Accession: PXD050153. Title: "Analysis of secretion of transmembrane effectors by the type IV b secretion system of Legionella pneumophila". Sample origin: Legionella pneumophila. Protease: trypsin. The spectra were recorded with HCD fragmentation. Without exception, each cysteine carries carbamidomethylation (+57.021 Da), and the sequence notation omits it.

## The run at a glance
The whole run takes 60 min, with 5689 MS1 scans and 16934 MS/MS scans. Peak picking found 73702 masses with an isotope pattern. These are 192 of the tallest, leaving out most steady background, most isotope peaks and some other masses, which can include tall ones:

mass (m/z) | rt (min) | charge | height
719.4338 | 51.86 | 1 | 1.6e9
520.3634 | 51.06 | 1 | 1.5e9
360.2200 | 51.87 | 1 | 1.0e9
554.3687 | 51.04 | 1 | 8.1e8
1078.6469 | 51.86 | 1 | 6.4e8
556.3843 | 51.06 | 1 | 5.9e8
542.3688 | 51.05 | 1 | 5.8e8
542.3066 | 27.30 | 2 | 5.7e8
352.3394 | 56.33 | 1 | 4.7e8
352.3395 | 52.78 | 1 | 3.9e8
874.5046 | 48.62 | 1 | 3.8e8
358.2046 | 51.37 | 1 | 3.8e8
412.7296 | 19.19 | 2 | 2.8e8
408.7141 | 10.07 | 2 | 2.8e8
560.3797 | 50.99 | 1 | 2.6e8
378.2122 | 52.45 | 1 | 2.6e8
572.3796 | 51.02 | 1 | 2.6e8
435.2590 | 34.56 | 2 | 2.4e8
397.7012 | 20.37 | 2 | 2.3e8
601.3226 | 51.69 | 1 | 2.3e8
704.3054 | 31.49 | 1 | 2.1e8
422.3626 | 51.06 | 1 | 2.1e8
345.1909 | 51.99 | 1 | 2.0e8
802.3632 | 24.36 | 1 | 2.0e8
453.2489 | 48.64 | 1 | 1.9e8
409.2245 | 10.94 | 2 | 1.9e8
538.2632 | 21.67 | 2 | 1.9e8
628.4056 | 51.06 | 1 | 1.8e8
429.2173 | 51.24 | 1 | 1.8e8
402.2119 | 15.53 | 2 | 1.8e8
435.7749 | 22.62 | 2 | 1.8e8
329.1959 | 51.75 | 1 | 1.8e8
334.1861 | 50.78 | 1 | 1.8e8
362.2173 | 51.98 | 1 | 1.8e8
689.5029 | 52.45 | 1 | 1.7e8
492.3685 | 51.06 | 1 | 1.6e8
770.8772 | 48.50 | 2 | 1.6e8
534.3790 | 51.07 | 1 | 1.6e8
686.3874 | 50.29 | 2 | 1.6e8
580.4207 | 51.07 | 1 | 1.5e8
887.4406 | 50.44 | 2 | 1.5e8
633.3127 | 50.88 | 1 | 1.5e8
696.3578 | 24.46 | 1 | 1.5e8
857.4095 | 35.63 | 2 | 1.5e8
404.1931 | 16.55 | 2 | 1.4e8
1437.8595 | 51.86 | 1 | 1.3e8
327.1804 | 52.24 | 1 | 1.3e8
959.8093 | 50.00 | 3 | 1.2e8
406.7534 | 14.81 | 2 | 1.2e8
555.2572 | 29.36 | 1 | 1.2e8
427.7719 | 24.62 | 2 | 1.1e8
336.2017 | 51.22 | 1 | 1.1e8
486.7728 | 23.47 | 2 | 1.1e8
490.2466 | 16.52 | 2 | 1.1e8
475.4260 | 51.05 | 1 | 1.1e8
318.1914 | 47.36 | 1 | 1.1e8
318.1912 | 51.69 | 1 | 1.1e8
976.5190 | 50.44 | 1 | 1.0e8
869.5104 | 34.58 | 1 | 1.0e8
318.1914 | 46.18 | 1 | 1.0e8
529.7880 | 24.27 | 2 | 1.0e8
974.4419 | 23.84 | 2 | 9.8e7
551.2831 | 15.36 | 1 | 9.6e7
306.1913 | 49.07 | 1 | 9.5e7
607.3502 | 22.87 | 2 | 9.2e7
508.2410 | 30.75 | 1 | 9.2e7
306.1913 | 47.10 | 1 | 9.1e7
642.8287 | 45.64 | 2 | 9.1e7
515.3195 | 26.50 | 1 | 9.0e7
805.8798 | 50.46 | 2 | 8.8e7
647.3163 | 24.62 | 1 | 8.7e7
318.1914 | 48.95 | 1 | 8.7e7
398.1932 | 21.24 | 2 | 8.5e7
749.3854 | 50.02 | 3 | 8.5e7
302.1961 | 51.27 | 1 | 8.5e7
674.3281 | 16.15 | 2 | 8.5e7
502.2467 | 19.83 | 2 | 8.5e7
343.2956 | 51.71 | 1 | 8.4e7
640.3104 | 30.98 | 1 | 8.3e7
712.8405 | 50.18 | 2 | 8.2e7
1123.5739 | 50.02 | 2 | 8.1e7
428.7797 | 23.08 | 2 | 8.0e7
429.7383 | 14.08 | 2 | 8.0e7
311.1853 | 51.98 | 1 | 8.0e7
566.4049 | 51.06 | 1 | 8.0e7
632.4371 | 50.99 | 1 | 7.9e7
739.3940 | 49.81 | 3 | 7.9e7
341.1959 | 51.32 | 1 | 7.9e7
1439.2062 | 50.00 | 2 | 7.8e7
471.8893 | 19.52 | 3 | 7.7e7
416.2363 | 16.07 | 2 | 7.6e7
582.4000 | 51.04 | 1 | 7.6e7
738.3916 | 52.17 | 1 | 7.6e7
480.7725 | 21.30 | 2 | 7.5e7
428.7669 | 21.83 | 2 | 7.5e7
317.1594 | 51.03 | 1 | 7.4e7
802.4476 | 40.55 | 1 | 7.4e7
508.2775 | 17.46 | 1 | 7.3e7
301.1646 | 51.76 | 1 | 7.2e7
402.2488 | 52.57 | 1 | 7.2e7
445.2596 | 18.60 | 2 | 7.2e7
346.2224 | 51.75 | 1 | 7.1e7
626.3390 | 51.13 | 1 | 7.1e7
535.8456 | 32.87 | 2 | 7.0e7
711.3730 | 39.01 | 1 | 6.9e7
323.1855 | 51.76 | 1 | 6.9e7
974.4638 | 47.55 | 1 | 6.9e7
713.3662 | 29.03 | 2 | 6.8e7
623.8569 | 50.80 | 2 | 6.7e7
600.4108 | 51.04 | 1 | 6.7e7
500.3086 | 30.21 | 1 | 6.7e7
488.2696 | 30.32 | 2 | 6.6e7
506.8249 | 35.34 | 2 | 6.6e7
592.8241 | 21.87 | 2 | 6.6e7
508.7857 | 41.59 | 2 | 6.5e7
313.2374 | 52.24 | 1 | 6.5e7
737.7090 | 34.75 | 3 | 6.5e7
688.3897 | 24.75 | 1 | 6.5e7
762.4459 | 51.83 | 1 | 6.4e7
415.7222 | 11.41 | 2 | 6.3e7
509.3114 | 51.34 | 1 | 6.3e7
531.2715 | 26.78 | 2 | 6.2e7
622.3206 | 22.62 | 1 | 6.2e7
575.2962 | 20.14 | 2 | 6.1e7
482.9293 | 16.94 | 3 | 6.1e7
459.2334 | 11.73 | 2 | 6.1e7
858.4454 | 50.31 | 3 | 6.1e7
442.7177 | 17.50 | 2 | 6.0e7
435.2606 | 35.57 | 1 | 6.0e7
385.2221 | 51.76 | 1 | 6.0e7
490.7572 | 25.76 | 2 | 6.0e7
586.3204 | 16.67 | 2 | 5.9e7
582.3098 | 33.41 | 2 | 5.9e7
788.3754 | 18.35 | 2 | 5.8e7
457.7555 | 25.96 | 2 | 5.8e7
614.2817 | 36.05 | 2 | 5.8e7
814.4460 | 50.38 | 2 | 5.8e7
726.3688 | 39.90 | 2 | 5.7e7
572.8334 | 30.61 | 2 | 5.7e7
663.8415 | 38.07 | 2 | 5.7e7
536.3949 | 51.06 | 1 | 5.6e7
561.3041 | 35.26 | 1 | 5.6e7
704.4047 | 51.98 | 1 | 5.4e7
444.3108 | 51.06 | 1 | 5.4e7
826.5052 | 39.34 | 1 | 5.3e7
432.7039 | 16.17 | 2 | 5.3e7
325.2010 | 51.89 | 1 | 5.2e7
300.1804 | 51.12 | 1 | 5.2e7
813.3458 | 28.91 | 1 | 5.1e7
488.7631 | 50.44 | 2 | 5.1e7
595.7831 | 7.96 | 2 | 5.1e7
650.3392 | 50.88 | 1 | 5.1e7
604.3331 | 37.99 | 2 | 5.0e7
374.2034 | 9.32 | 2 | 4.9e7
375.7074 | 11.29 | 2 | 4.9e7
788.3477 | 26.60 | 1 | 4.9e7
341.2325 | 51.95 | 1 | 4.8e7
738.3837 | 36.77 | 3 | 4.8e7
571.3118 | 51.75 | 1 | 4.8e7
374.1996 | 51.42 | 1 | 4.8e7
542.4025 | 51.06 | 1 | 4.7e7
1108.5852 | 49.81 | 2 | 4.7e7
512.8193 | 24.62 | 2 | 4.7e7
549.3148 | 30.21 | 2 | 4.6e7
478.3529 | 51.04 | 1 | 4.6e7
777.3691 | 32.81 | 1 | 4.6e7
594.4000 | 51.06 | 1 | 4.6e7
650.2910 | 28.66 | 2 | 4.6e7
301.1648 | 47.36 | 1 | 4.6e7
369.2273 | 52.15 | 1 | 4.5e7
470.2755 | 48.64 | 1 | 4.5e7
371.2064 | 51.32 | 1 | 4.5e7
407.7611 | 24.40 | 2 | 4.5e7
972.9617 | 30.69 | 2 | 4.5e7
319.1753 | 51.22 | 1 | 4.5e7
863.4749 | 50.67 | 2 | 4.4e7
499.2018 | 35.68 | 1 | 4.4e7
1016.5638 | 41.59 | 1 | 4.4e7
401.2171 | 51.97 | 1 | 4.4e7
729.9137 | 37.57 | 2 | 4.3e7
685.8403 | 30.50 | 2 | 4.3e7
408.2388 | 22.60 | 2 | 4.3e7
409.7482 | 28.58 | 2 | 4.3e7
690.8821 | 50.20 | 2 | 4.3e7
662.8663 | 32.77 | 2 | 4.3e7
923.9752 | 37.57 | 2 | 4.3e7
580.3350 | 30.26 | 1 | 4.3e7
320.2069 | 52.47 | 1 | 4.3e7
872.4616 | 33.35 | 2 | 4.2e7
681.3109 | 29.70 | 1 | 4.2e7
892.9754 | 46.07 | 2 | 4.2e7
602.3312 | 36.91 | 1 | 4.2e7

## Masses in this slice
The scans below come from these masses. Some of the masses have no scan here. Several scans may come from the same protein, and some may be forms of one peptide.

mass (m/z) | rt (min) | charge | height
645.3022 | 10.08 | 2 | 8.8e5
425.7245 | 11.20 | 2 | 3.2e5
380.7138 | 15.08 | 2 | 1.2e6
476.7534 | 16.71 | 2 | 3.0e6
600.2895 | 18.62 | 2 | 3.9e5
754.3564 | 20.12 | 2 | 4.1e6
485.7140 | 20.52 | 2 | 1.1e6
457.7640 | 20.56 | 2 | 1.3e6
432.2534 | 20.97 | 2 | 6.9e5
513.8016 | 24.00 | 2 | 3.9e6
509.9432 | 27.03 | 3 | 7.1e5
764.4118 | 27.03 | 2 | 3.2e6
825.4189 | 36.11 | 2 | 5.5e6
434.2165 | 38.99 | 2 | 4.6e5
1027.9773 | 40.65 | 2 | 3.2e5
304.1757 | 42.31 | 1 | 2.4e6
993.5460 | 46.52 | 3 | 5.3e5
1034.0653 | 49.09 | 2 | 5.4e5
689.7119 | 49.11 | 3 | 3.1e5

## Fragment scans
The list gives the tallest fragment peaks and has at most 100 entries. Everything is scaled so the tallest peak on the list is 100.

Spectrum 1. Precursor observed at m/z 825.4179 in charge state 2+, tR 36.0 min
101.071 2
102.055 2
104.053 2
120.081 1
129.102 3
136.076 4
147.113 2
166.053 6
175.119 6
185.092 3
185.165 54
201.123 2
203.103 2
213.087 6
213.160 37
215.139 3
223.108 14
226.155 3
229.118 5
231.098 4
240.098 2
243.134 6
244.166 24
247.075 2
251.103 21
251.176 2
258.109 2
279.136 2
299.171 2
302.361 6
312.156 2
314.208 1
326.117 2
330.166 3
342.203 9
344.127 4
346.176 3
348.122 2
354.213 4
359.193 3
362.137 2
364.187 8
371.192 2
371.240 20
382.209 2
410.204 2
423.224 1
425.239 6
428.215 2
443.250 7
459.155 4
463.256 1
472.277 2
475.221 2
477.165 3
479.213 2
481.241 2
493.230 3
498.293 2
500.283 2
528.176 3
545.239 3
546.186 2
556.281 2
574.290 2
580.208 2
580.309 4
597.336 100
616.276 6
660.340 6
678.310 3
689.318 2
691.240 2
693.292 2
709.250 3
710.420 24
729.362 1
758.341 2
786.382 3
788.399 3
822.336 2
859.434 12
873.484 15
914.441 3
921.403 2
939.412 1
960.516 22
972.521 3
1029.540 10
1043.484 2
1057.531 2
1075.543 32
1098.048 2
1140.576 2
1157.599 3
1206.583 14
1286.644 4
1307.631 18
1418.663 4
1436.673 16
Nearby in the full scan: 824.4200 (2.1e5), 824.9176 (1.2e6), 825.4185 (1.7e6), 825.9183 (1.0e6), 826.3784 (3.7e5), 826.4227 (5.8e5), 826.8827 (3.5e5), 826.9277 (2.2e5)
Rank 1: SYIEQGIAQGMLDPK
Confidence: very strong
Peak identities: immonium Q (101.071); immonium E (102.055); immonium M (104.053); y1-H2O (129.102); immonium Y (136.076); y1 (147.113); a2 (223.108); y2-H2O (226.155); y2 (244.166); b2 (251.103); b3-H2O (346.176); y3 (359.193); b3 (364.187); y4 (472.277); b4-H2O (475.221); b4 (493.230); y6 (660.340); b6 (678.310); y7 (788.399); y8 (859.434); y9 (972.521); y10 (1029.540); y11-NH3 (1140.576); y11 (1157.599); y12 (1286.644)
Probably mixed in: LVETMDSYIPEPVR [z=2] - y1 (175.119); b2 (213.160); b3 (342.203); y3 (371.240); b4 (443.250); y4 (500.283); b5 (574.290); y5 (597.336); b6 (689.318); y6 (710.420); y7 (873.484); b8 (939.412); y8 (960.516); y9 (1075.543); y10 (1206.583); y11 (1307.631); y12 (1436.673)

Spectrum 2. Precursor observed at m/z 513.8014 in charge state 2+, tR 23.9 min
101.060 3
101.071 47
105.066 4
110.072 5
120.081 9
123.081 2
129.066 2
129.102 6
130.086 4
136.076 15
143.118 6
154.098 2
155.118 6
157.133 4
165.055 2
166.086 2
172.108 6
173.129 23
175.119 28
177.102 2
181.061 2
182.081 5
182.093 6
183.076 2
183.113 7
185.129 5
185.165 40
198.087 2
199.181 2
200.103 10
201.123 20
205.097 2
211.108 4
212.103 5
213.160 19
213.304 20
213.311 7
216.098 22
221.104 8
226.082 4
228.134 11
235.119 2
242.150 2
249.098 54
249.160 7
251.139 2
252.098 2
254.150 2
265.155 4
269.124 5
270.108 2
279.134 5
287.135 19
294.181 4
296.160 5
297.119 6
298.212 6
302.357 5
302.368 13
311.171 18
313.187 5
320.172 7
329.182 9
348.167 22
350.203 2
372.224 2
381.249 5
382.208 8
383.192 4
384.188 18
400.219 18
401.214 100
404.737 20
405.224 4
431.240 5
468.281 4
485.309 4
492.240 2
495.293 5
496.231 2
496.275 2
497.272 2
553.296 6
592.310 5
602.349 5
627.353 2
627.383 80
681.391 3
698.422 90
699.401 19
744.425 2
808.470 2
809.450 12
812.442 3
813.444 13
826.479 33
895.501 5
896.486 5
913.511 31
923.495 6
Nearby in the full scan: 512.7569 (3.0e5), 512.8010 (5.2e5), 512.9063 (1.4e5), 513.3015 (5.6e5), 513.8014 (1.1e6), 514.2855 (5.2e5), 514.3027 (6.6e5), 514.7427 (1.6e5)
Rank 1: LSQALLPER
Confidence: very strong
Peak identities: immonium Q (101.071); internal AL-CO (157.133); internal QA-CO (172.108); a2 (173.129); y1 (175.119); b2-H2O (183.113); internal AL (185.129); internal SQ-H2O (198.087); internal QA (200.103); b2 (201.123); internal SQ (216.098); y2-NH3 (287.135); internal ALL (298.212); b3-H2O (311.171); internal QAL (313.187); b3 (329.182); a4 (372.224); b4-H2O (382.208); b4-NH3 (383.192); y3-NH3 (384.188); b4 (400.219); y3 (401.214); y7-H2O(2+) (404.737); b5-H2O (495.293); b5-NH3 (496.275); y4-NH3 (497.272); y5 (627.383); y6-NH3 (681.391); y6 (698.422); y7-H2O (808.470); y7-NH3 (809.450); y7 (826.479); y8-H2O (895.501); y8-NH3 (896.486); y8 (913.511)

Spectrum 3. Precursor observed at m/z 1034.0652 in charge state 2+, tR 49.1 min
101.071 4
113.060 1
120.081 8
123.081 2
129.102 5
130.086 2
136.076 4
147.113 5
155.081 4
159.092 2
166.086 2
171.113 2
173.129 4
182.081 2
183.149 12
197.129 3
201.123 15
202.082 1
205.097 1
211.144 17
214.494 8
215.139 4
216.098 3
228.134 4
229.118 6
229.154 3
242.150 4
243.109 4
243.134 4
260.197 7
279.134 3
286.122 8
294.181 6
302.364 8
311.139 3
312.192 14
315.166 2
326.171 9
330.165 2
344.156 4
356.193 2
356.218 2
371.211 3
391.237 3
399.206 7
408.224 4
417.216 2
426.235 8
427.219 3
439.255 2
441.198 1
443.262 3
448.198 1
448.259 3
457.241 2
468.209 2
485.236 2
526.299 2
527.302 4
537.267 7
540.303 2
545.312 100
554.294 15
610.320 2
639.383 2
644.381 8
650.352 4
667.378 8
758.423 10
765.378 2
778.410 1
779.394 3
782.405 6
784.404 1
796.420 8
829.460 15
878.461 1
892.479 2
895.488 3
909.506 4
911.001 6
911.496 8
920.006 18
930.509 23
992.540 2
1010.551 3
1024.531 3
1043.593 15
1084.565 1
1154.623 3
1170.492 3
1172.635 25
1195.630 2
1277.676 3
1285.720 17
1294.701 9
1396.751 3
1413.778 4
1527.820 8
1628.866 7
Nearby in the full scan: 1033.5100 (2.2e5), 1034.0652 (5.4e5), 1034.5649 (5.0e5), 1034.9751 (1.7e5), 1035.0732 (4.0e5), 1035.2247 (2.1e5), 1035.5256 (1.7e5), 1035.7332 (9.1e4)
Rank 1: DIPLTNQLELTANVPGMLK
Confidence: very strong
Peak identities: immonium Q (101.071); y1-H2O (129.102); y1-NH3 (130.086); y1 (147.113); internal PG (155.081); internal IP-CO (183.149); internal VP (197.129); a2 (201.123); internal IP (211.144); internal LT (215.139); internal TN (216.098); b2 (229.118); internal QL (242.150); internal NQ (243.109); internal LE (243.134); y2 (260.197); internal PGM (286.122); internal PLT-H2O (294.181); internal PLT (312.192); b3 (326.171); internal TNQ (344.156); internal NQL (356.193); internal LEL (356.218); y3 (391.237); internal PGML (399.206); internal PLTN (426.235); b4 (439.255); y4 (448.259); y9-NH3(2+) (457.241); internal NQLE (485.236); b5 (540.303); y5 (545.312); internal PLTNQ (554.294); y6 (644.381); internal PLTNQL (667.378); y7 (758.423); b7-NH3 (765.378); b7 (782.405); y8 (829.460); b8-NH3 (878.461); b8 (895.488); y17-H2O(2+) (911.001); y17-NH3(2+) (911.496); y17(2+) (920.006); y9 (930.509); b9 (1024.531); y10 (1043.593); y11-H2O (1154.623); y11 (1172.635); y12 (1285.720); y13-NH3 (1396.751); y13 (1413.778); y14 (1527.820); y15 (1628.866)

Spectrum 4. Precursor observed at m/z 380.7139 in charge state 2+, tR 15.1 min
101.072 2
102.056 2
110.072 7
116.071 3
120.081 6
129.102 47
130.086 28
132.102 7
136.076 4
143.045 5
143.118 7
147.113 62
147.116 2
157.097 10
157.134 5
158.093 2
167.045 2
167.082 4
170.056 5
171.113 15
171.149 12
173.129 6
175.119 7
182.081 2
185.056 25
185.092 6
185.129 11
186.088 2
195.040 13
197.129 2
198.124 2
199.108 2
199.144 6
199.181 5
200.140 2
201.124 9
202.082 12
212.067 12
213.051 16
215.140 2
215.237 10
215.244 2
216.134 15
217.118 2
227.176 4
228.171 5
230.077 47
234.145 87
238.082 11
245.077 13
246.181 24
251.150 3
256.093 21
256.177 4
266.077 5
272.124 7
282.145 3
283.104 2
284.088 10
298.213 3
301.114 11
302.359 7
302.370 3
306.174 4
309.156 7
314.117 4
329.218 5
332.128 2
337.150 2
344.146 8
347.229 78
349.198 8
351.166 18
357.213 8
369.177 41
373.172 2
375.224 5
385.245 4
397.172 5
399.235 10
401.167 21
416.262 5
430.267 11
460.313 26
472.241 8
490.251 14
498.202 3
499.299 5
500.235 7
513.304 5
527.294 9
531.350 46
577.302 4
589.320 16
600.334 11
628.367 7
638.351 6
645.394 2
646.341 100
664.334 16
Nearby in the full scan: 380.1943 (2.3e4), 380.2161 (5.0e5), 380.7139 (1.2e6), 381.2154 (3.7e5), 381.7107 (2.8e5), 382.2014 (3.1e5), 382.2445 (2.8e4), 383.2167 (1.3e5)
Rank 1: DNALLSK
Confidence: very strong
Peak identities: y1-H2O (129.102); y1-NH3 (130.086); y1 (147.113); a2 (202.082); b2-H2O (212.067); b2-NH3 (213.051); y2-H2O (216.134); y2-NH3 (217.118); b2 (230.077); y2 (234.145); b3-H2O (283.104); b3-NH3 (284.088); internal ALL (298.213); b3 (301.114); y3-H2O (329.218); y3 (347.229); internal ALLS (385.245); b4-NH3 (397.172); y4 (460.313); y5 (531.350); y6-NH3 (628.367); y6 (645.394)

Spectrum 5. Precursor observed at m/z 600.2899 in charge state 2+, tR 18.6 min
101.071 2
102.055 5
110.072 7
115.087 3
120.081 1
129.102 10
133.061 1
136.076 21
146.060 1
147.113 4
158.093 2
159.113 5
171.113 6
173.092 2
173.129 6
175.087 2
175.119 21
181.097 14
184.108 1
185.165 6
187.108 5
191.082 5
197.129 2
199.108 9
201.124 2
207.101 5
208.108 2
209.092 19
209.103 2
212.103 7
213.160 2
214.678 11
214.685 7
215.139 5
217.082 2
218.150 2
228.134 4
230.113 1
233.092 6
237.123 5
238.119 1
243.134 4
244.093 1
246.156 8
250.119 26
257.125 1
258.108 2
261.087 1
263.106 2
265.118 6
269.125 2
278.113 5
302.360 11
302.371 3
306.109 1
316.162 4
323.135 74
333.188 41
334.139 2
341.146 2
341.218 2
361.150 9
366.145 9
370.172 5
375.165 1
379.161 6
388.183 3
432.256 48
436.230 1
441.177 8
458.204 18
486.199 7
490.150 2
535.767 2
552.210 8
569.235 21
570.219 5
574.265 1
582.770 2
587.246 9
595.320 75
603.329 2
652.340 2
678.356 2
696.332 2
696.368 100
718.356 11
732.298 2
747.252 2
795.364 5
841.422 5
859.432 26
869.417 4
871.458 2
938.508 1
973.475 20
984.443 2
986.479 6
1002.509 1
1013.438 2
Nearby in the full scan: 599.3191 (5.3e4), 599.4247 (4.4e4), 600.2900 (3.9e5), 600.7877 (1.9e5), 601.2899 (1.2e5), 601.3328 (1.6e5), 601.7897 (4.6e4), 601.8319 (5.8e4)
Rank 1: EPNYTYVSAR
Confidence: very strong
Peak identities: a1 (102.055); immonium Y (136.076); y1-NH3 (158.093); internal VS-CO (159.113); y1 (175.119); internal PN-CO (184.108); internal VS (187.108); a2 (199.108); b2-H2O (209.092); internal PN (212.103); internal YT-CO (237.123); y2 (246.156); internal NY-CO (250.119); internal YT (265.118); internal NY (278.113); y3-NH3 (316.162); b3-H2O (323.135); y3 (333.188); b3 (341.146); internal NYT-H2O (361.150); internal PNY (375.165); internal NYT (379.161); y4 (432.256); b4-H2O (486.199); y9(2+) (535.767); b5-H2O (587.246); y5 (595.320); y6-H2O (678.356); y6 (696.368); y7-H2O (841.422); y7 (859.432); y8 (973.475)

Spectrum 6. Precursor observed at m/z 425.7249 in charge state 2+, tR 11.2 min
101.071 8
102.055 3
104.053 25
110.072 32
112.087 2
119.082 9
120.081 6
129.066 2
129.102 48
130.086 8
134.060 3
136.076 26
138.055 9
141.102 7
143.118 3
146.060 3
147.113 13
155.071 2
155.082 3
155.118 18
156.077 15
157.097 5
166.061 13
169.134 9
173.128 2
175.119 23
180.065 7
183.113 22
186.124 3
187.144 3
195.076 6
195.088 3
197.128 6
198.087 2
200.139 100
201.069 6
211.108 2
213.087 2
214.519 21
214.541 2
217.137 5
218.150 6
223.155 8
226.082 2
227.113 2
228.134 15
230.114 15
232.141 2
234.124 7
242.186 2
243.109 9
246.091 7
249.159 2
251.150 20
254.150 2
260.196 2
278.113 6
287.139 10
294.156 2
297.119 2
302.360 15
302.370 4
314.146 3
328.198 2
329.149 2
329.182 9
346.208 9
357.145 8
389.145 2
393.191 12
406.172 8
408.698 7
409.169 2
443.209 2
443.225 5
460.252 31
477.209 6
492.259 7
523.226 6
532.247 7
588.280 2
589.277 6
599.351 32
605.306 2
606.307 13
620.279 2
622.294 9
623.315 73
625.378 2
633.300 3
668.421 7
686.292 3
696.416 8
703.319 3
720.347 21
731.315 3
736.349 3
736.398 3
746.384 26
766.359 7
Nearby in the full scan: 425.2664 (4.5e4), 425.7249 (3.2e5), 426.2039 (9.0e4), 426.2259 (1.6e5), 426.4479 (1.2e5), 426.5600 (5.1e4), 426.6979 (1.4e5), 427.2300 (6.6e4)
Rank 1: NLYNQAK
Confidence: very strong
Peak identities: immonium Q (101.071); y1-H2O (129.102); y1-NH3 (130.086); immonium Y (136.076); y1 (147.113); a2 (200.139); b2-NH3 (211.108); y2 (218.150); b2 (228.134); internal NQA (314.146); y3-H2O (328.198); y3-NH3 (329.182); y3 (346.208); internal YNQ (406.172); y4-NH3 (443.225); y4 (460.252); internal YNQA (477.209); a5 (605.306); y5 (623.315); b5 (633.300); y6 (736.398)

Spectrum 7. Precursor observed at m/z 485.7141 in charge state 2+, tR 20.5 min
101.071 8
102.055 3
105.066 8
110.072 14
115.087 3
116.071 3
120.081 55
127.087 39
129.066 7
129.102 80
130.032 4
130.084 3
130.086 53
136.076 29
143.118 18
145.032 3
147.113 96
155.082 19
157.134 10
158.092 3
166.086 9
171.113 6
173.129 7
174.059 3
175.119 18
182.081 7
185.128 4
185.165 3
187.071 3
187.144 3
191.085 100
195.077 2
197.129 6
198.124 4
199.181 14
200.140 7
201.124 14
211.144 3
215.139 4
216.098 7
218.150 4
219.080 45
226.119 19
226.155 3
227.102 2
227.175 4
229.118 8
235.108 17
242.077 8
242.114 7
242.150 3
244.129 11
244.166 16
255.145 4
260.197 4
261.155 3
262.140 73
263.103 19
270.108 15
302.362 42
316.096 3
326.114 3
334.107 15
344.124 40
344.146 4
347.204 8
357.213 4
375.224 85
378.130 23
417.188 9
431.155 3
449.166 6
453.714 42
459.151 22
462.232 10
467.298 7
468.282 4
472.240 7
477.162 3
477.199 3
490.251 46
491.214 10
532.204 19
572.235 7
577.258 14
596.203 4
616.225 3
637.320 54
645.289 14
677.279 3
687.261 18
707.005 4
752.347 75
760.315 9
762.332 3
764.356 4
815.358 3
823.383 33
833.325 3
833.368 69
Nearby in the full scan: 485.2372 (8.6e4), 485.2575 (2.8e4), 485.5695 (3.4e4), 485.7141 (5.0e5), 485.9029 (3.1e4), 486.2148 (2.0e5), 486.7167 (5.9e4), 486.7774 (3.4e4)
Rank 1: M[+15.9949]ADFDLDK
Confidence: very strong
Peak identities: immonium F (120.081); y1-H2O (129.102); y1-NH3 (130.086); y1 (147.113); b2-CH4SO (155.082); internal AD (187.071); a2 (191.085); internal DL-CO (201.124); b2 (219.080); internal DL (229.118); internal DF-CO (235.108); y2-H2O (244.129); y2 (262.140); internal DF (263.103); b3-CH4SO (270.108); b3-H2O (316.096); b3 (334.107); internal DLD (344.146); y3-H2O (357.213); y3 (375.224); internal DFD (378.130); internal ADFD (449.166); prec-CH4SO(2+) (453.714); y4-H2O (472.240); prec-NH3(2+) (477.199); y4 (490.251); internal DFDL (491.214); b5-CH4SO (532.204); b5 (596.203); y5 (637.320); b6-CH4SO (645.289); y6 (752.347); b7-CH4SO (760.315); y7 (823.383)

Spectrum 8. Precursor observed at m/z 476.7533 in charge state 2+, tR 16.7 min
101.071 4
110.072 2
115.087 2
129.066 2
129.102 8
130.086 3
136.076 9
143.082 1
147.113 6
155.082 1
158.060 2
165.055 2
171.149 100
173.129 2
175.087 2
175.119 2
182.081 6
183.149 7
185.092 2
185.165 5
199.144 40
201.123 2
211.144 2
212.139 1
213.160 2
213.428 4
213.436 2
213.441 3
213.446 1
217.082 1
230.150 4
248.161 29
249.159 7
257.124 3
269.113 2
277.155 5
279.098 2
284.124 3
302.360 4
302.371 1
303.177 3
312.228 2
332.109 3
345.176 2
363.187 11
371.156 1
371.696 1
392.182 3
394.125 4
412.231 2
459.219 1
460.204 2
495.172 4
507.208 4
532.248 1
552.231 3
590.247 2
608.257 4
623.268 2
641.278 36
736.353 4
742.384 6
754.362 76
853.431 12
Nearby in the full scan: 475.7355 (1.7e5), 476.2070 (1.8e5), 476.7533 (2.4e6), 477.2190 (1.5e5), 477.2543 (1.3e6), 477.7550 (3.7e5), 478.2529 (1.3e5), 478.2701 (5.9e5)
Rank 1: VVIYDDTK
Confidence: very strong
Peak identities: y1-H2O (129.102); y1-NH3 (130.086); immonium Y (136.076); y1 (147.113); a2 (171.149); internal VI-CO (185.165); b2 (199.144); internal VI (213.160); internal DT (217.082); y2-H2O (230.150); y2 (248.161); internal IY-CO (249.159); internal IY (277.155); internal YD (279.098); b3 (312.228); internal DDT (332.109); y3-H2O (345.176); y3 (363.187); internal IYD (392.182); internal YDD (394.125); y4-H2O (460.204); internal YDDT (495.172); internal IYDD (507.208); y5-H2O (623.268); y5 (641.278); y6-H2O (736.353); y6 (754.362); y7 (853.431)

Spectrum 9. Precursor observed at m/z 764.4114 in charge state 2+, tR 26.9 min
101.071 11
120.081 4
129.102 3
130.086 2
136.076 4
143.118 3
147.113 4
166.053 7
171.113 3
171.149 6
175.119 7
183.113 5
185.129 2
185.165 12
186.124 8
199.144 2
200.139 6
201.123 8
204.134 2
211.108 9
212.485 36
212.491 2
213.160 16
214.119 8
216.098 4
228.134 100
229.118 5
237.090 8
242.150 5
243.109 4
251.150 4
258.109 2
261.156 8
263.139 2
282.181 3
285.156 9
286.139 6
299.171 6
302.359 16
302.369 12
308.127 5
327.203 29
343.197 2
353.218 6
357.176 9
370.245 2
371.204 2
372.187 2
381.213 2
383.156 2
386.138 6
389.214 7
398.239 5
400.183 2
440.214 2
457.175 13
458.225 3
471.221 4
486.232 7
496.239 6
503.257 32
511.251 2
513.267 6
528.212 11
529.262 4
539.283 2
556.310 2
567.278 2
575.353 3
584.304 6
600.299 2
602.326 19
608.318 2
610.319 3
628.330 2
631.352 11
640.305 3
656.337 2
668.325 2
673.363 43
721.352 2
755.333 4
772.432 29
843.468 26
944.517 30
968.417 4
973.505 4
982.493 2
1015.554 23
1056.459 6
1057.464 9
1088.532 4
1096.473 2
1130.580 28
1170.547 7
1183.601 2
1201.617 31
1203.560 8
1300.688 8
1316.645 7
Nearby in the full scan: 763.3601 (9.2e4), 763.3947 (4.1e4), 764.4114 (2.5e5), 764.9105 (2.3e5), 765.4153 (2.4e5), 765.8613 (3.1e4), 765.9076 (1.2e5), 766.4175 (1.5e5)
Rank 1: LNVADATAVAVNQGGK
Confidence: very strong
Peak identities: immonium Q (101.071); y1-H2O (129.102); y1-NH3 (130.086); internal VA-CO (143.118); y1 (147.113); internal VA (171.113); y2-H2O (186.124); a2 (200.139); y2 (204.134); b2-NH3 (211.108); internal NV (214.119); b2 (228.134); internal AVA (242.150); internal NQ (243.109); internal ADA (258.109); y3 (261.156); internal NVA (285.156); internal VAD (286.139); b3 (327.203); internal ATAV (343.197); internal VADA (357.176); a4 (370.245); y4-H2O (371.204); y4-NH3 (372.187); b4-NH3 (381.213); y4 (389.214); b4 (398.239); internal NVAD (400.183); y5-NH3 (486.232); b5-NH3 (496.239); y5 (503.257); b5 (513.267); a6 (556.310); b6-NH3 (567.278); b6 (584.304); y6 (602.326); y7-NH3 (656.337); b7-NH3 (668.325); y7 (673.363); y8 (772.432); y9 (843.468); y10 (944.517); y11 (1015.554); y12 (1130.580); y13-H2O (1183.601); y13 (1201.617); y14 (1300.688)

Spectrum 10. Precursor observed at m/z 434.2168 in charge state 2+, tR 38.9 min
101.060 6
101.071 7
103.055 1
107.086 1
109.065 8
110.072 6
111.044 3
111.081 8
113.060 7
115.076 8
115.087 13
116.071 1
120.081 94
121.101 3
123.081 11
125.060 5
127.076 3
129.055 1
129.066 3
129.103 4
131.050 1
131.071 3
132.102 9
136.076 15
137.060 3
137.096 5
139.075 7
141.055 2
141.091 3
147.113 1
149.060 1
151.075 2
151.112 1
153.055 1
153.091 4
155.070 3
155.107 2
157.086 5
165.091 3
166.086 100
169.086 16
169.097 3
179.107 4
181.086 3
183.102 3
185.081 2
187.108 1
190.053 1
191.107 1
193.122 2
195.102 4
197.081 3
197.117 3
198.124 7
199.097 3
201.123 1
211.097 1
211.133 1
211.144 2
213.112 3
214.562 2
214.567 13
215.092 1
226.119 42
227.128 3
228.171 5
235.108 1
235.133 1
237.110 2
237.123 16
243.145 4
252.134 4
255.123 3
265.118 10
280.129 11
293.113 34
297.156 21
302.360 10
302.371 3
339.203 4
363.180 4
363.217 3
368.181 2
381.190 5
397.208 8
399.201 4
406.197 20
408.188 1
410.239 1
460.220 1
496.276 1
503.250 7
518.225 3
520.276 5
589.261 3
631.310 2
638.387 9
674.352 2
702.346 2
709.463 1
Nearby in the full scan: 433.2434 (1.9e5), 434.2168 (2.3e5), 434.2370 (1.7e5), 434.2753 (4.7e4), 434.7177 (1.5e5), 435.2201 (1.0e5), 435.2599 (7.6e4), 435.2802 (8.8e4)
Rank 1: YELPQAF
Confidence: strong
Peak identities: immonium Q (101.071); immonium F (120.081); immonium Y (136.076); y1 (166.086); internal PQ-CO (198.124); internal LP (211.144); internal PQ (226.119); y2 (237.123); a2 (265.118); b2 (293.113); internal PQA (297.156); internal LPQ (339.203); b3 (406.197); internal LPQA (410.239); b4 (503.250); b5 (631.310); a6 (674.352); b6 (702.346)

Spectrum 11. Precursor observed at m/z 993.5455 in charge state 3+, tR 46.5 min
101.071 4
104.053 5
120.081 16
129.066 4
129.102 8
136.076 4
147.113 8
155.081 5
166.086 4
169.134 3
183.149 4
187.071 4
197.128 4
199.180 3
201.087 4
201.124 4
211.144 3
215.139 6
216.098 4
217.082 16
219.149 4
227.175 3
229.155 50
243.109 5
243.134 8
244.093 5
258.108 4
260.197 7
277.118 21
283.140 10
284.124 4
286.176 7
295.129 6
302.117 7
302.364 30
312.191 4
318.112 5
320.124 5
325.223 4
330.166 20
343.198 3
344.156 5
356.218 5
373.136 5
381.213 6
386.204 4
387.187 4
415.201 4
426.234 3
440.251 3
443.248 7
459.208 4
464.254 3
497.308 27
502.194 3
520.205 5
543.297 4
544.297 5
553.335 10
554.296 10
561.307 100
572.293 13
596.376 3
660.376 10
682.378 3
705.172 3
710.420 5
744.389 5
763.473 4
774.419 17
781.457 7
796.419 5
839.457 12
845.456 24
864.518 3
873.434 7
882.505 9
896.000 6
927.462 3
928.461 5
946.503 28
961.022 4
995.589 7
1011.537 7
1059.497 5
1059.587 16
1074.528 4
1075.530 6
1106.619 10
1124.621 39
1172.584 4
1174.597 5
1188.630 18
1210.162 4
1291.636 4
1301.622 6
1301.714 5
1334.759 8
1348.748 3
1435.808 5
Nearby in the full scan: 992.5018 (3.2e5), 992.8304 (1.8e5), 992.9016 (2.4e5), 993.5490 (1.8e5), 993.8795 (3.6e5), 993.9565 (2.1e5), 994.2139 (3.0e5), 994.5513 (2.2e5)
Rank 1: SEILEPVKDIPLTNQLELTANVPGM[+15.9949]LK
Confidence: very strong
Peak identities: immonium Q (101.071); immonium M (104.053); y1-H2O (129.102); y1 (147.113); internal PG (155.081); internal PV-CO (169.134); internal IP-CO (183.149); internal PV (197.128); internal IL-CO (199.180); internal IP (211.144); internal LT (215.139); internal TN (216.098); b2 (217.082); internal IL (227.175); internal NQ (243.109); internal EI (243.134); y2 (260.197); internal LTA (286.176); internal PGM[+15.9949] (302.117); internal PLT (312.191); internal PVK (325.223); b3 (330.166); internal VKD (343.198); internal TNQ (344.156); internal EIL (356.218); internal TANV (386.204); internal PGM[+15.9949]L (415.201); internal PLTN (426.234); internal PVKD (440.251); b4 (443.248); y4 (464.254); y5-CH4SO (497.308); a5 (544.297); internal PVKDI (553.335); b10-NH3(2+) (554.296); y5 (561.307); b5 (572.293); y6-CH4SO (596.376); y6 (660.376); y7-CH4SO (710.420); y7 (774.419); y8-CH4SO (781.457); b15(2+) (839.457); y8 (845.456); y9-CH4SO (882.505); b16(2+) (896.000); y9 (946.503); y10-CH4SO (995.589); b9 (1011.537); y10 (1059.587); b10-H2O (1106.619); b10 (1124.621); y11 (1188.630); y12 (1301.714); b12 (1334.759); b13 (1435.808)

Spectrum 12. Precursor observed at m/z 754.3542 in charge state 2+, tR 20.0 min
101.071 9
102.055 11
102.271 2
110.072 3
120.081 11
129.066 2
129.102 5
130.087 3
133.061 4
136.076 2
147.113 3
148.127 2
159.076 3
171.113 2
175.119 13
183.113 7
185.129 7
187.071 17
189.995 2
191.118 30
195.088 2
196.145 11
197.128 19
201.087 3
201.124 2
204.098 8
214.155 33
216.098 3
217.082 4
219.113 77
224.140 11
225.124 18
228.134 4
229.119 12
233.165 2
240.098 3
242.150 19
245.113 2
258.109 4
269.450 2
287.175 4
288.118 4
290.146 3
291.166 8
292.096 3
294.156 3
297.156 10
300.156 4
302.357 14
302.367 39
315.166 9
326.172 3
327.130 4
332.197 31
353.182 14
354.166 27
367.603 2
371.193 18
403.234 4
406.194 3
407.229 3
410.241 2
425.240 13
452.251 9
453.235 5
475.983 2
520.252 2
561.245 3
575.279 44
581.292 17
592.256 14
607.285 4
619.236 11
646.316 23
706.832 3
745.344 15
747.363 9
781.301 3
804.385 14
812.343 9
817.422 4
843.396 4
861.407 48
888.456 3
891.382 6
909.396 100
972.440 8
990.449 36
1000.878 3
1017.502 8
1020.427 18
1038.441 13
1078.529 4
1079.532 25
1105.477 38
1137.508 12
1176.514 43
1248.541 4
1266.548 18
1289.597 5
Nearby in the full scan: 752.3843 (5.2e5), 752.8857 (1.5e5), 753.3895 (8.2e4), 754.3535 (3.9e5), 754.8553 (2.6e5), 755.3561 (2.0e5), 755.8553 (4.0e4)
Rank 1: AFIADEGGTAPTSDR
Confidence: very strong
Peak identities: immonium E (102.055); immonium F (120.081); y1 (175.119); a2 (191.118); internal GGT (216.098); b2 (219.113); y2 (290.146); internal IAD (300.156); b3 (332.197); internal TAPT (371.193); b4 (403.234); y5 (575.279); y6 (646.316); prec-H2O(2+) (745.344); y7 (747.363); y8 (804.385); y9-H2O (843.396); y9 (861.407); y10-H2O (972.440); y10 (990.449); y11 (1105.477); y12 (1176.514); y13 (1289.597)

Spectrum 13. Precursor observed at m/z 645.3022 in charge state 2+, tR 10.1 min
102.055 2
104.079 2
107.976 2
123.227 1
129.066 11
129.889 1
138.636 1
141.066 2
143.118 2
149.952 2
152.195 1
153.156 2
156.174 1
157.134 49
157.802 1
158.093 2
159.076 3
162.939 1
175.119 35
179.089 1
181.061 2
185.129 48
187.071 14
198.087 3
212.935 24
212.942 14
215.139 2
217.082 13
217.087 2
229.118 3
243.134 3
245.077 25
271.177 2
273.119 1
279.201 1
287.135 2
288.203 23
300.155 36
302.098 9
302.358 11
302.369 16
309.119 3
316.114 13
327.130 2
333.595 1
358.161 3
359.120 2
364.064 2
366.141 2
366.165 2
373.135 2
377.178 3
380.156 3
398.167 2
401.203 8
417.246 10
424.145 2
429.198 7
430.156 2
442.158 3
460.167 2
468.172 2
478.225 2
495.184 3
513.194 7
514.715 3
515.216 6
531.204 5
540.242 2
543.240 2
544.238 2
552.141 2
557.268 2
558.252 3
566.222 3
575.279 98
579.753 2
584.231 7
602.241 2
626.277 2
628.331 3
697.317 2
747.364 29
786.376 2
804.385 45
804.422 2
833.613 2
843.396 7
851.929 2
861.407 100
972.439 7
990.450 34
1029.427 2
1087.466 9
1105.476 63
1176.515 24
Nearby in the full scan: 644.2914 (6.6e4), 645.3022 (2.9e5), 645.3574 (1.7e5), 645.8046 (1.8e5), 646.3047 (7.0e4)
Against scan 12, the neutral mass is about 218.10 Da lighter. Recurring here: that scan's y1, y5, y7, y8, y9, y10, y11 and y12. Shifted by that mass: that scan's b4 to 185.129 (b2 here).
Rank 1: IADEGGTAPTSDR
Confidence: very strong
Peak identities: immonium E (102.055); internal GT-H2O (141.066); a2 (157.134); y1-NH3 (158.093); internal GT (159.076); y1 (175.119); b2 (185.129); internal AD (187.071); internal DE-CO (217.082); internal DE (245.077); y2-NH3 (273.119); internal GGTA (287.135); b3 (300.155); internal DEG (302.098); internal ADE (316.114); internal DEGG (359.120); internal ADEG (373.135); y3 (377.178); a4 (401.203); b4 (429.198); y4 (478.225); b6 (543.240); y11-H2O(2+) (544.238); y5-H2O (557.268); y5-NH3 (558.252); y5 (575.279); y12-H2O(2+) (579.753); b7-H2O (626.277); b8-H2O (697.317); y7 (747.364); y8-H2O (786.376); y8 (804.385); y9-H2O (843.396); y9 (861.407); y10-H2O (972.439); y10 (990.450); y11-H2O (1087.466); y11 (1105.476); y12 (1176.515)

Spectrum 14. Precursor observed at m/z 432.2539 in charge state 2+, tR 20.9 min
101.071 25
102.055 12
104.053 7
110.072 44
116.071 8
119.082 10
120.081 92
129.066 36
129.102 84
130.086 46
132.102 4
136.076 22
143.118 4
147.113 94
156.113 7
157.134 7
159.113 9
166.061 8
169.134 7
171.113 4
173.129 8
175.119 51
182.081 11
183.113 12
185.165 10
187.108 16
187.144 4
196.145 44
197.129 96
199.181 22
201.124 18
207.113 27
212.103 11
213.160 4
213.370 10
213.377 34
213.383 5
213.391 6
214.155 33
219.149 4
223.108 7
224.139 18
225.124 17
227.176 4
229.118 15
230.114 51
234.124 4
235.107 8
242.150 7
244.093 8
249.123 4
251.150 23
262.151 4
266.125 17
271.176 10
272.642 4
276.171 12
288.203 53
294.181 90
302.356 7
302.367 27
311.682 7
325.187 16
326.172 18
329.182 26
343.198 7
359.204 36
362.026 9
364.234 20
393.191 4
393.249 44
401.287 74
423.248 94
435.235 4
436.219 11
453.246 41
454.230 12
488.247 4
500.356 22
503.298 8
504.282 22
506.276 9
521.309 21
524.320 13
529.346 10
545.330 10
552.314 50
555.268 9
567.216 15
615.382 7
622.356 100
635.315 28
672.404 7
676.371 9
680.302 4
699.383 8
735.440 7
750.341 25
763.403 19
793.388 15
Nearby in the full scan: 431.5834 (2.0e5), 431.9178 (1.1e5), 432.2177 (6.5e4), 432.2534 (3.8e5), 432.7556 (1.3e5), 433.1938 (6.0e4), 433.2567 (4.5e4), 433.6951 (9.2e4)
Rank 1: QITQVFK
Confidence: very strong
Peak identities: a1 (101.071); immonium F (120.081); y1-H2O (129.102); y1-NH3 (130.086); y1 (147.113); a2 (214.155); b2-H2O (224.139); b2-NH3 (225.124); b2 (242.150); y2-H2O (276.171); y2 (294.181); y5(2+) (311.682); b3-H2O (325.187); b3-NH3 (326.172); internal TQV (329.182); b3 (343.198); y3 (393.249); prec-H2O(2+) (423.248); b4-H2O (453.246); b4-NH3 (454.230); y4-H2O (503.298); y4-NH3 (504.282); y4 (521.309); b5-H2O (552.314); y5 (622.356); b6-H2O (699.383); y6 (735.440)

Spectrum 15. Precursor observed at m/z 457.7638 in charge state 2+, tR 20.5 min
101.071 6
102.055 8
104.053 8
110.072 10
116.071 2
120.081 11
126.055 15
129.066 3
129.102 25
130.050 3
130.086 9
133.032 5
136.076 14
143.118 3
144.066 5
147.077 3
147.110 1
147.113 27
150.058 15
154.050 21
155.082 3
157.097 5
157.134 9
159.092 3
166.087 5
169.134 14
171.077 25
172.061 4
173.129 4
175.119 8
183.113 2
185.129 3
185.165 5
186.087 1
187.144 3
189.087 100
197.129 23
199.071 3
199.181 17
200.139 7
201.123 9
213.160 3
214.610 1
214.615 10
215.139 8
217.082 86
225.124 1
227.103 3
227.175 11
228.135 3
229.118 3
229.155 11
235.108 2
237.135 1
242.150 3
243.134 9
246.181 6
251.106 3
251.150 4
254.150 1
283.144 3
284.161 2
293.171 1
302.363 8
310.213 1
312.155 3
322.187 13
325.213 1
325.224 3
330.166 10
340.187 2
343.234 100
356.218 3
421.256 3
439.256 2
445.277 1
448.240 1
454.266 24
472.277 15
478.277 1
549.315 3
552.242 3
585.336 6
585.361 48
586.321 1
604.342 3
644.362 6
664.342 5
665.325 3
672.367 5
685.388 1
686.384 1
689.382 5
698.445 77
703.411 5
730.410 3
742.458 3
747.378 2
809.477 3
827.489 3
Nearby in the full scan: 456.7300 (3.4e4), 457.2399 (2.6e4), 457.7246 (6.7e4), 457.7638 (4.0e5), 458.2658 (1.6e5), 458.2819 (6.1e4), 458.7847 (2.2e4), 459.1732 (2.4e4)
Compared with scan 11, this peptide measures about 2064.10 Da lighter. The peaks in common include scan 11's b2, b3 and y1.
Rank 1: SEILEPVK
Confidence: very strong
Peak identities: immonium E (102.055); y1-H2O (129.102); y1-NH3 (130.086); y1 (147.113); internal PV-CO (169.134); a2 (189.087); internal PV (197.129); b2-H2O (199.071); internal IL-CO (199.181); internal EI-CO (215.139); b2 (217.082); internal EI-H2O (225.124); internal EP (227.103); internal IL (227.175); y2-NH3 (229.155); internal EI (243.134); y2 (246.181); b3-H2O (312.155); y3-H2O (325.224); b3 (330.166); internal LEP (340.187); y3 (343.234); internal EIL (356.218); internal LEPV (439.256); y4-H2O (454.266); y4 (472.277); y5 (585.361); y6 (698.445); y7-H2O (809.477); y7 (827.489)

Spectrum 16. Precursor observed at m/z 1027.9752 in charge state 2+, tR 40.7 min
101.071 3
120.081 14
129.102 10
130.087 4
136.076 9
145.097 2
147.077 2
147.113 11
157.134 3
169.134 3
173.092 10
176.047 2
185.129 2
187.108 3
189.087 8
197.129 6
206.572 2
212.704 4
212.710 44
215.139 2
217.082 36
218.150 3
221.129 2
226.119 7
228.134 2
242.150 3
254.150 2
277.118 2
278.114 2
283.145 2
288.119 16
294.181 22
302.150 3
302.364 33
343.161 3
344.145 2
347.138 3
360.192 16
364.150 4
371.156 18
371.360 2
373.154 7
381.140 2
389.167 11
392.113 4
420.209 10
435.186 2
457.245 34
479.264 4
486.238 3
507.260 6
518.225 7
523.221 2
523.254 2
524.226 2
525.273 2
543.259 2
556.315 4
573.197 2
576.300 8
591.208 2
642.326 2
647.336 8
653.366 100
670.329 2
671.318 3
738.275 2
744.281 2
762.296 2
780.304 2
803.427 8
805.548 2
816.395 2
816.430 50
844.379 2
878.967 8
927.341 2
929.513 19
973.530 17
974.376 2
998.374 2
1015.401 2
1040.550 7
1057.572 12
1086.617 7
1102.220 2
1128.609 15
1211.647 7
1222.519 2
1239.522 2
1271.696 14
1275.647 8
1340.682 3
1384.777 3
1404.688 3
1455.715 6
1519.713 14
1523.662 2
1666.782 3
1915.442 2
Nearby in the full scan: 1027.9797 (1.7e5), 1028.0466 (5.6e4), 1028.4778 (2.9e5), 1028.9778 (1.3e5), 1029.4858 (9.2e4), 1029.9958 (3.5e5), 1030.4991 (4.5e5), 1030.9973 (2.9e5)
Rank 1: SEATFDEM[+15.9949]AQIYPVYFK
Confidence: very strong
Peak identities: immonium Q (101.071); immonium F (120.081); y1-H2O (129.102); y1-NH3 (130.087); immonium Y (136.076); internal AT-CO (145.097); y1 (147.113); internal PV-CO (169.134); internal AT (173.092); a2 (189.087); internal PV (197.129); b2 (217.082); internal QI (242.150); b3 (288.119); y2 (294.181); internal M[+15.9949]AQ (347.138); internal YPV (360.192); internal TFD (364.150); b4-H2O (371.156); b4 (389.167); internal DEM[+15.9949] (392.113); internal ATFD (435.186); y3 (457.245); internal PVYF (507.260); b5-H2O (518.225); internal YPVY (523.254); y4 (556.315); y5 (653.366); b7-H2O (762.296); b7 (780.304); y6 (816.430); b8 (927.341); y7 (929.513); b9 (998.374); y8-NH3 (1040.550); y8 (1057.572); y9 (1128.609); y10-CH4SO (1211.647); b11 (1239.522); y10 (1275.647); y11-CH4SO (1340.682); y11 (1404.688); y12-CH4SO (1455.715); y12 (1519.713); y13 (1666.782)

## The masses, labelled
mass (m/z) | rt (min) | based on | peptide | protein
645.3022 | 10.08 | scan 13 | IADEGGTAPTSDR | Ribonucleoside-diphosphate reductase (A0A129JNG0)
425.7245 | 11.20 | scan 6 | NLYNQAK | Ribonucleoside-diphosphate reductase (A0A129JNG0)
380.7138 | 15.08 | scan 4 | DNALLSK | Ribonucleoside-diphosphate reductase (A0A129JNG0)
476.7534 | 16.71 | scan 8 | VVIYDDTK | Ribonucleoside-diphosphate reductase (A0A129JNG0)
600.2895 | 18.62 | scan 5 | EPNYTYVSAR | Ribonucleoside-diphosphate reductase (A0A129JNG0)
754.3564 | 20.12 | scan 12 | AFIADEGGTAPTSDR | Ribonucleoside-diphosphate reductase (A0A129JNG0)
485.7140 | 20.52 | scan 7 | M[+15.9949]ADFDLDK | Ribonucleoside-diphosphate reductase (A0A129JNG0)
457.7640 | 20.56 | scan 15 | SEILEPVK | Ribonucleoside-diphosphate reductase (A0A129JNG0)
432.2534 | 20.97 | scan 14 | QITQVFK | Ribonucleoside-diphosphate reductase (A0A129JNG0)
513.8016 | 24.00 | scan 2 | LSQALLPER | Ribonucleoside-diphosphate reductase (A0A129JNG0)
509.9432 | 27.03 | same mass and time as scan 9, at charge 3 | LNVADATAVAVNQGGK | Ribonucleoside-diphosphate reductase (A0A129JNG0)
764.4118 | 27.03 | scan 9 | LNVADATAVAVNQGGK | Ribonucleoside-diphosphate reductase (A0A129JNG0)
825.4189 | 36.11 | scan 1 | SYIEQGIAQGMLDPK | Ribonucleoside-diphosphate reductase (A0A129JNG0)
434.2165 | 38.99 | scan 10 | YELPQAF | Ribonucleoside-diphosphate reductase (A0A129JNG0)
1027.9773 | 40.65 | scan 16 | SEATFDEM[+15.9949]AQIYPVYFK | Ribonucleoside-diphosphate reductase (A0A129JNG0)
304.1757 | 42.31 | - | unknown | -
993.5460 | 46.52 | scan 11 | SEILEPVKDIPLTNQLELTANVPGM[+15.9949]LK | Ribonucleoside-diphosphate reductase (A0A129JNG0)
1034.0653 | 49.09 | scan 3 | DIPLTNQLELTANVPGMLK | Ribonucleoside-diphosphate reductase (A0A129JNG0)
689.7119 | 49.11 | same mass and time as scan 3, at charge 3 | DIPLTNQLELTANVPGMLK | Ribonucleoside-diphosphate reductase (A0A129JNG0)

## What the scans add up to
- Scans 1, 2, 3, 4, 5, 6, 7, 8, 9, 10, 11, 12, 13, 14, 15 and 16: 16 peptides of Ribonucleoside-diphosphate reductase (JBJ86_08090, A0A129JNG0). These scans cover residues 2-28, 36-43, 51-65, 76-82, 185-191, 210-219, 237-285, 310-316, 385-391 and 424-439 of its 942 residues.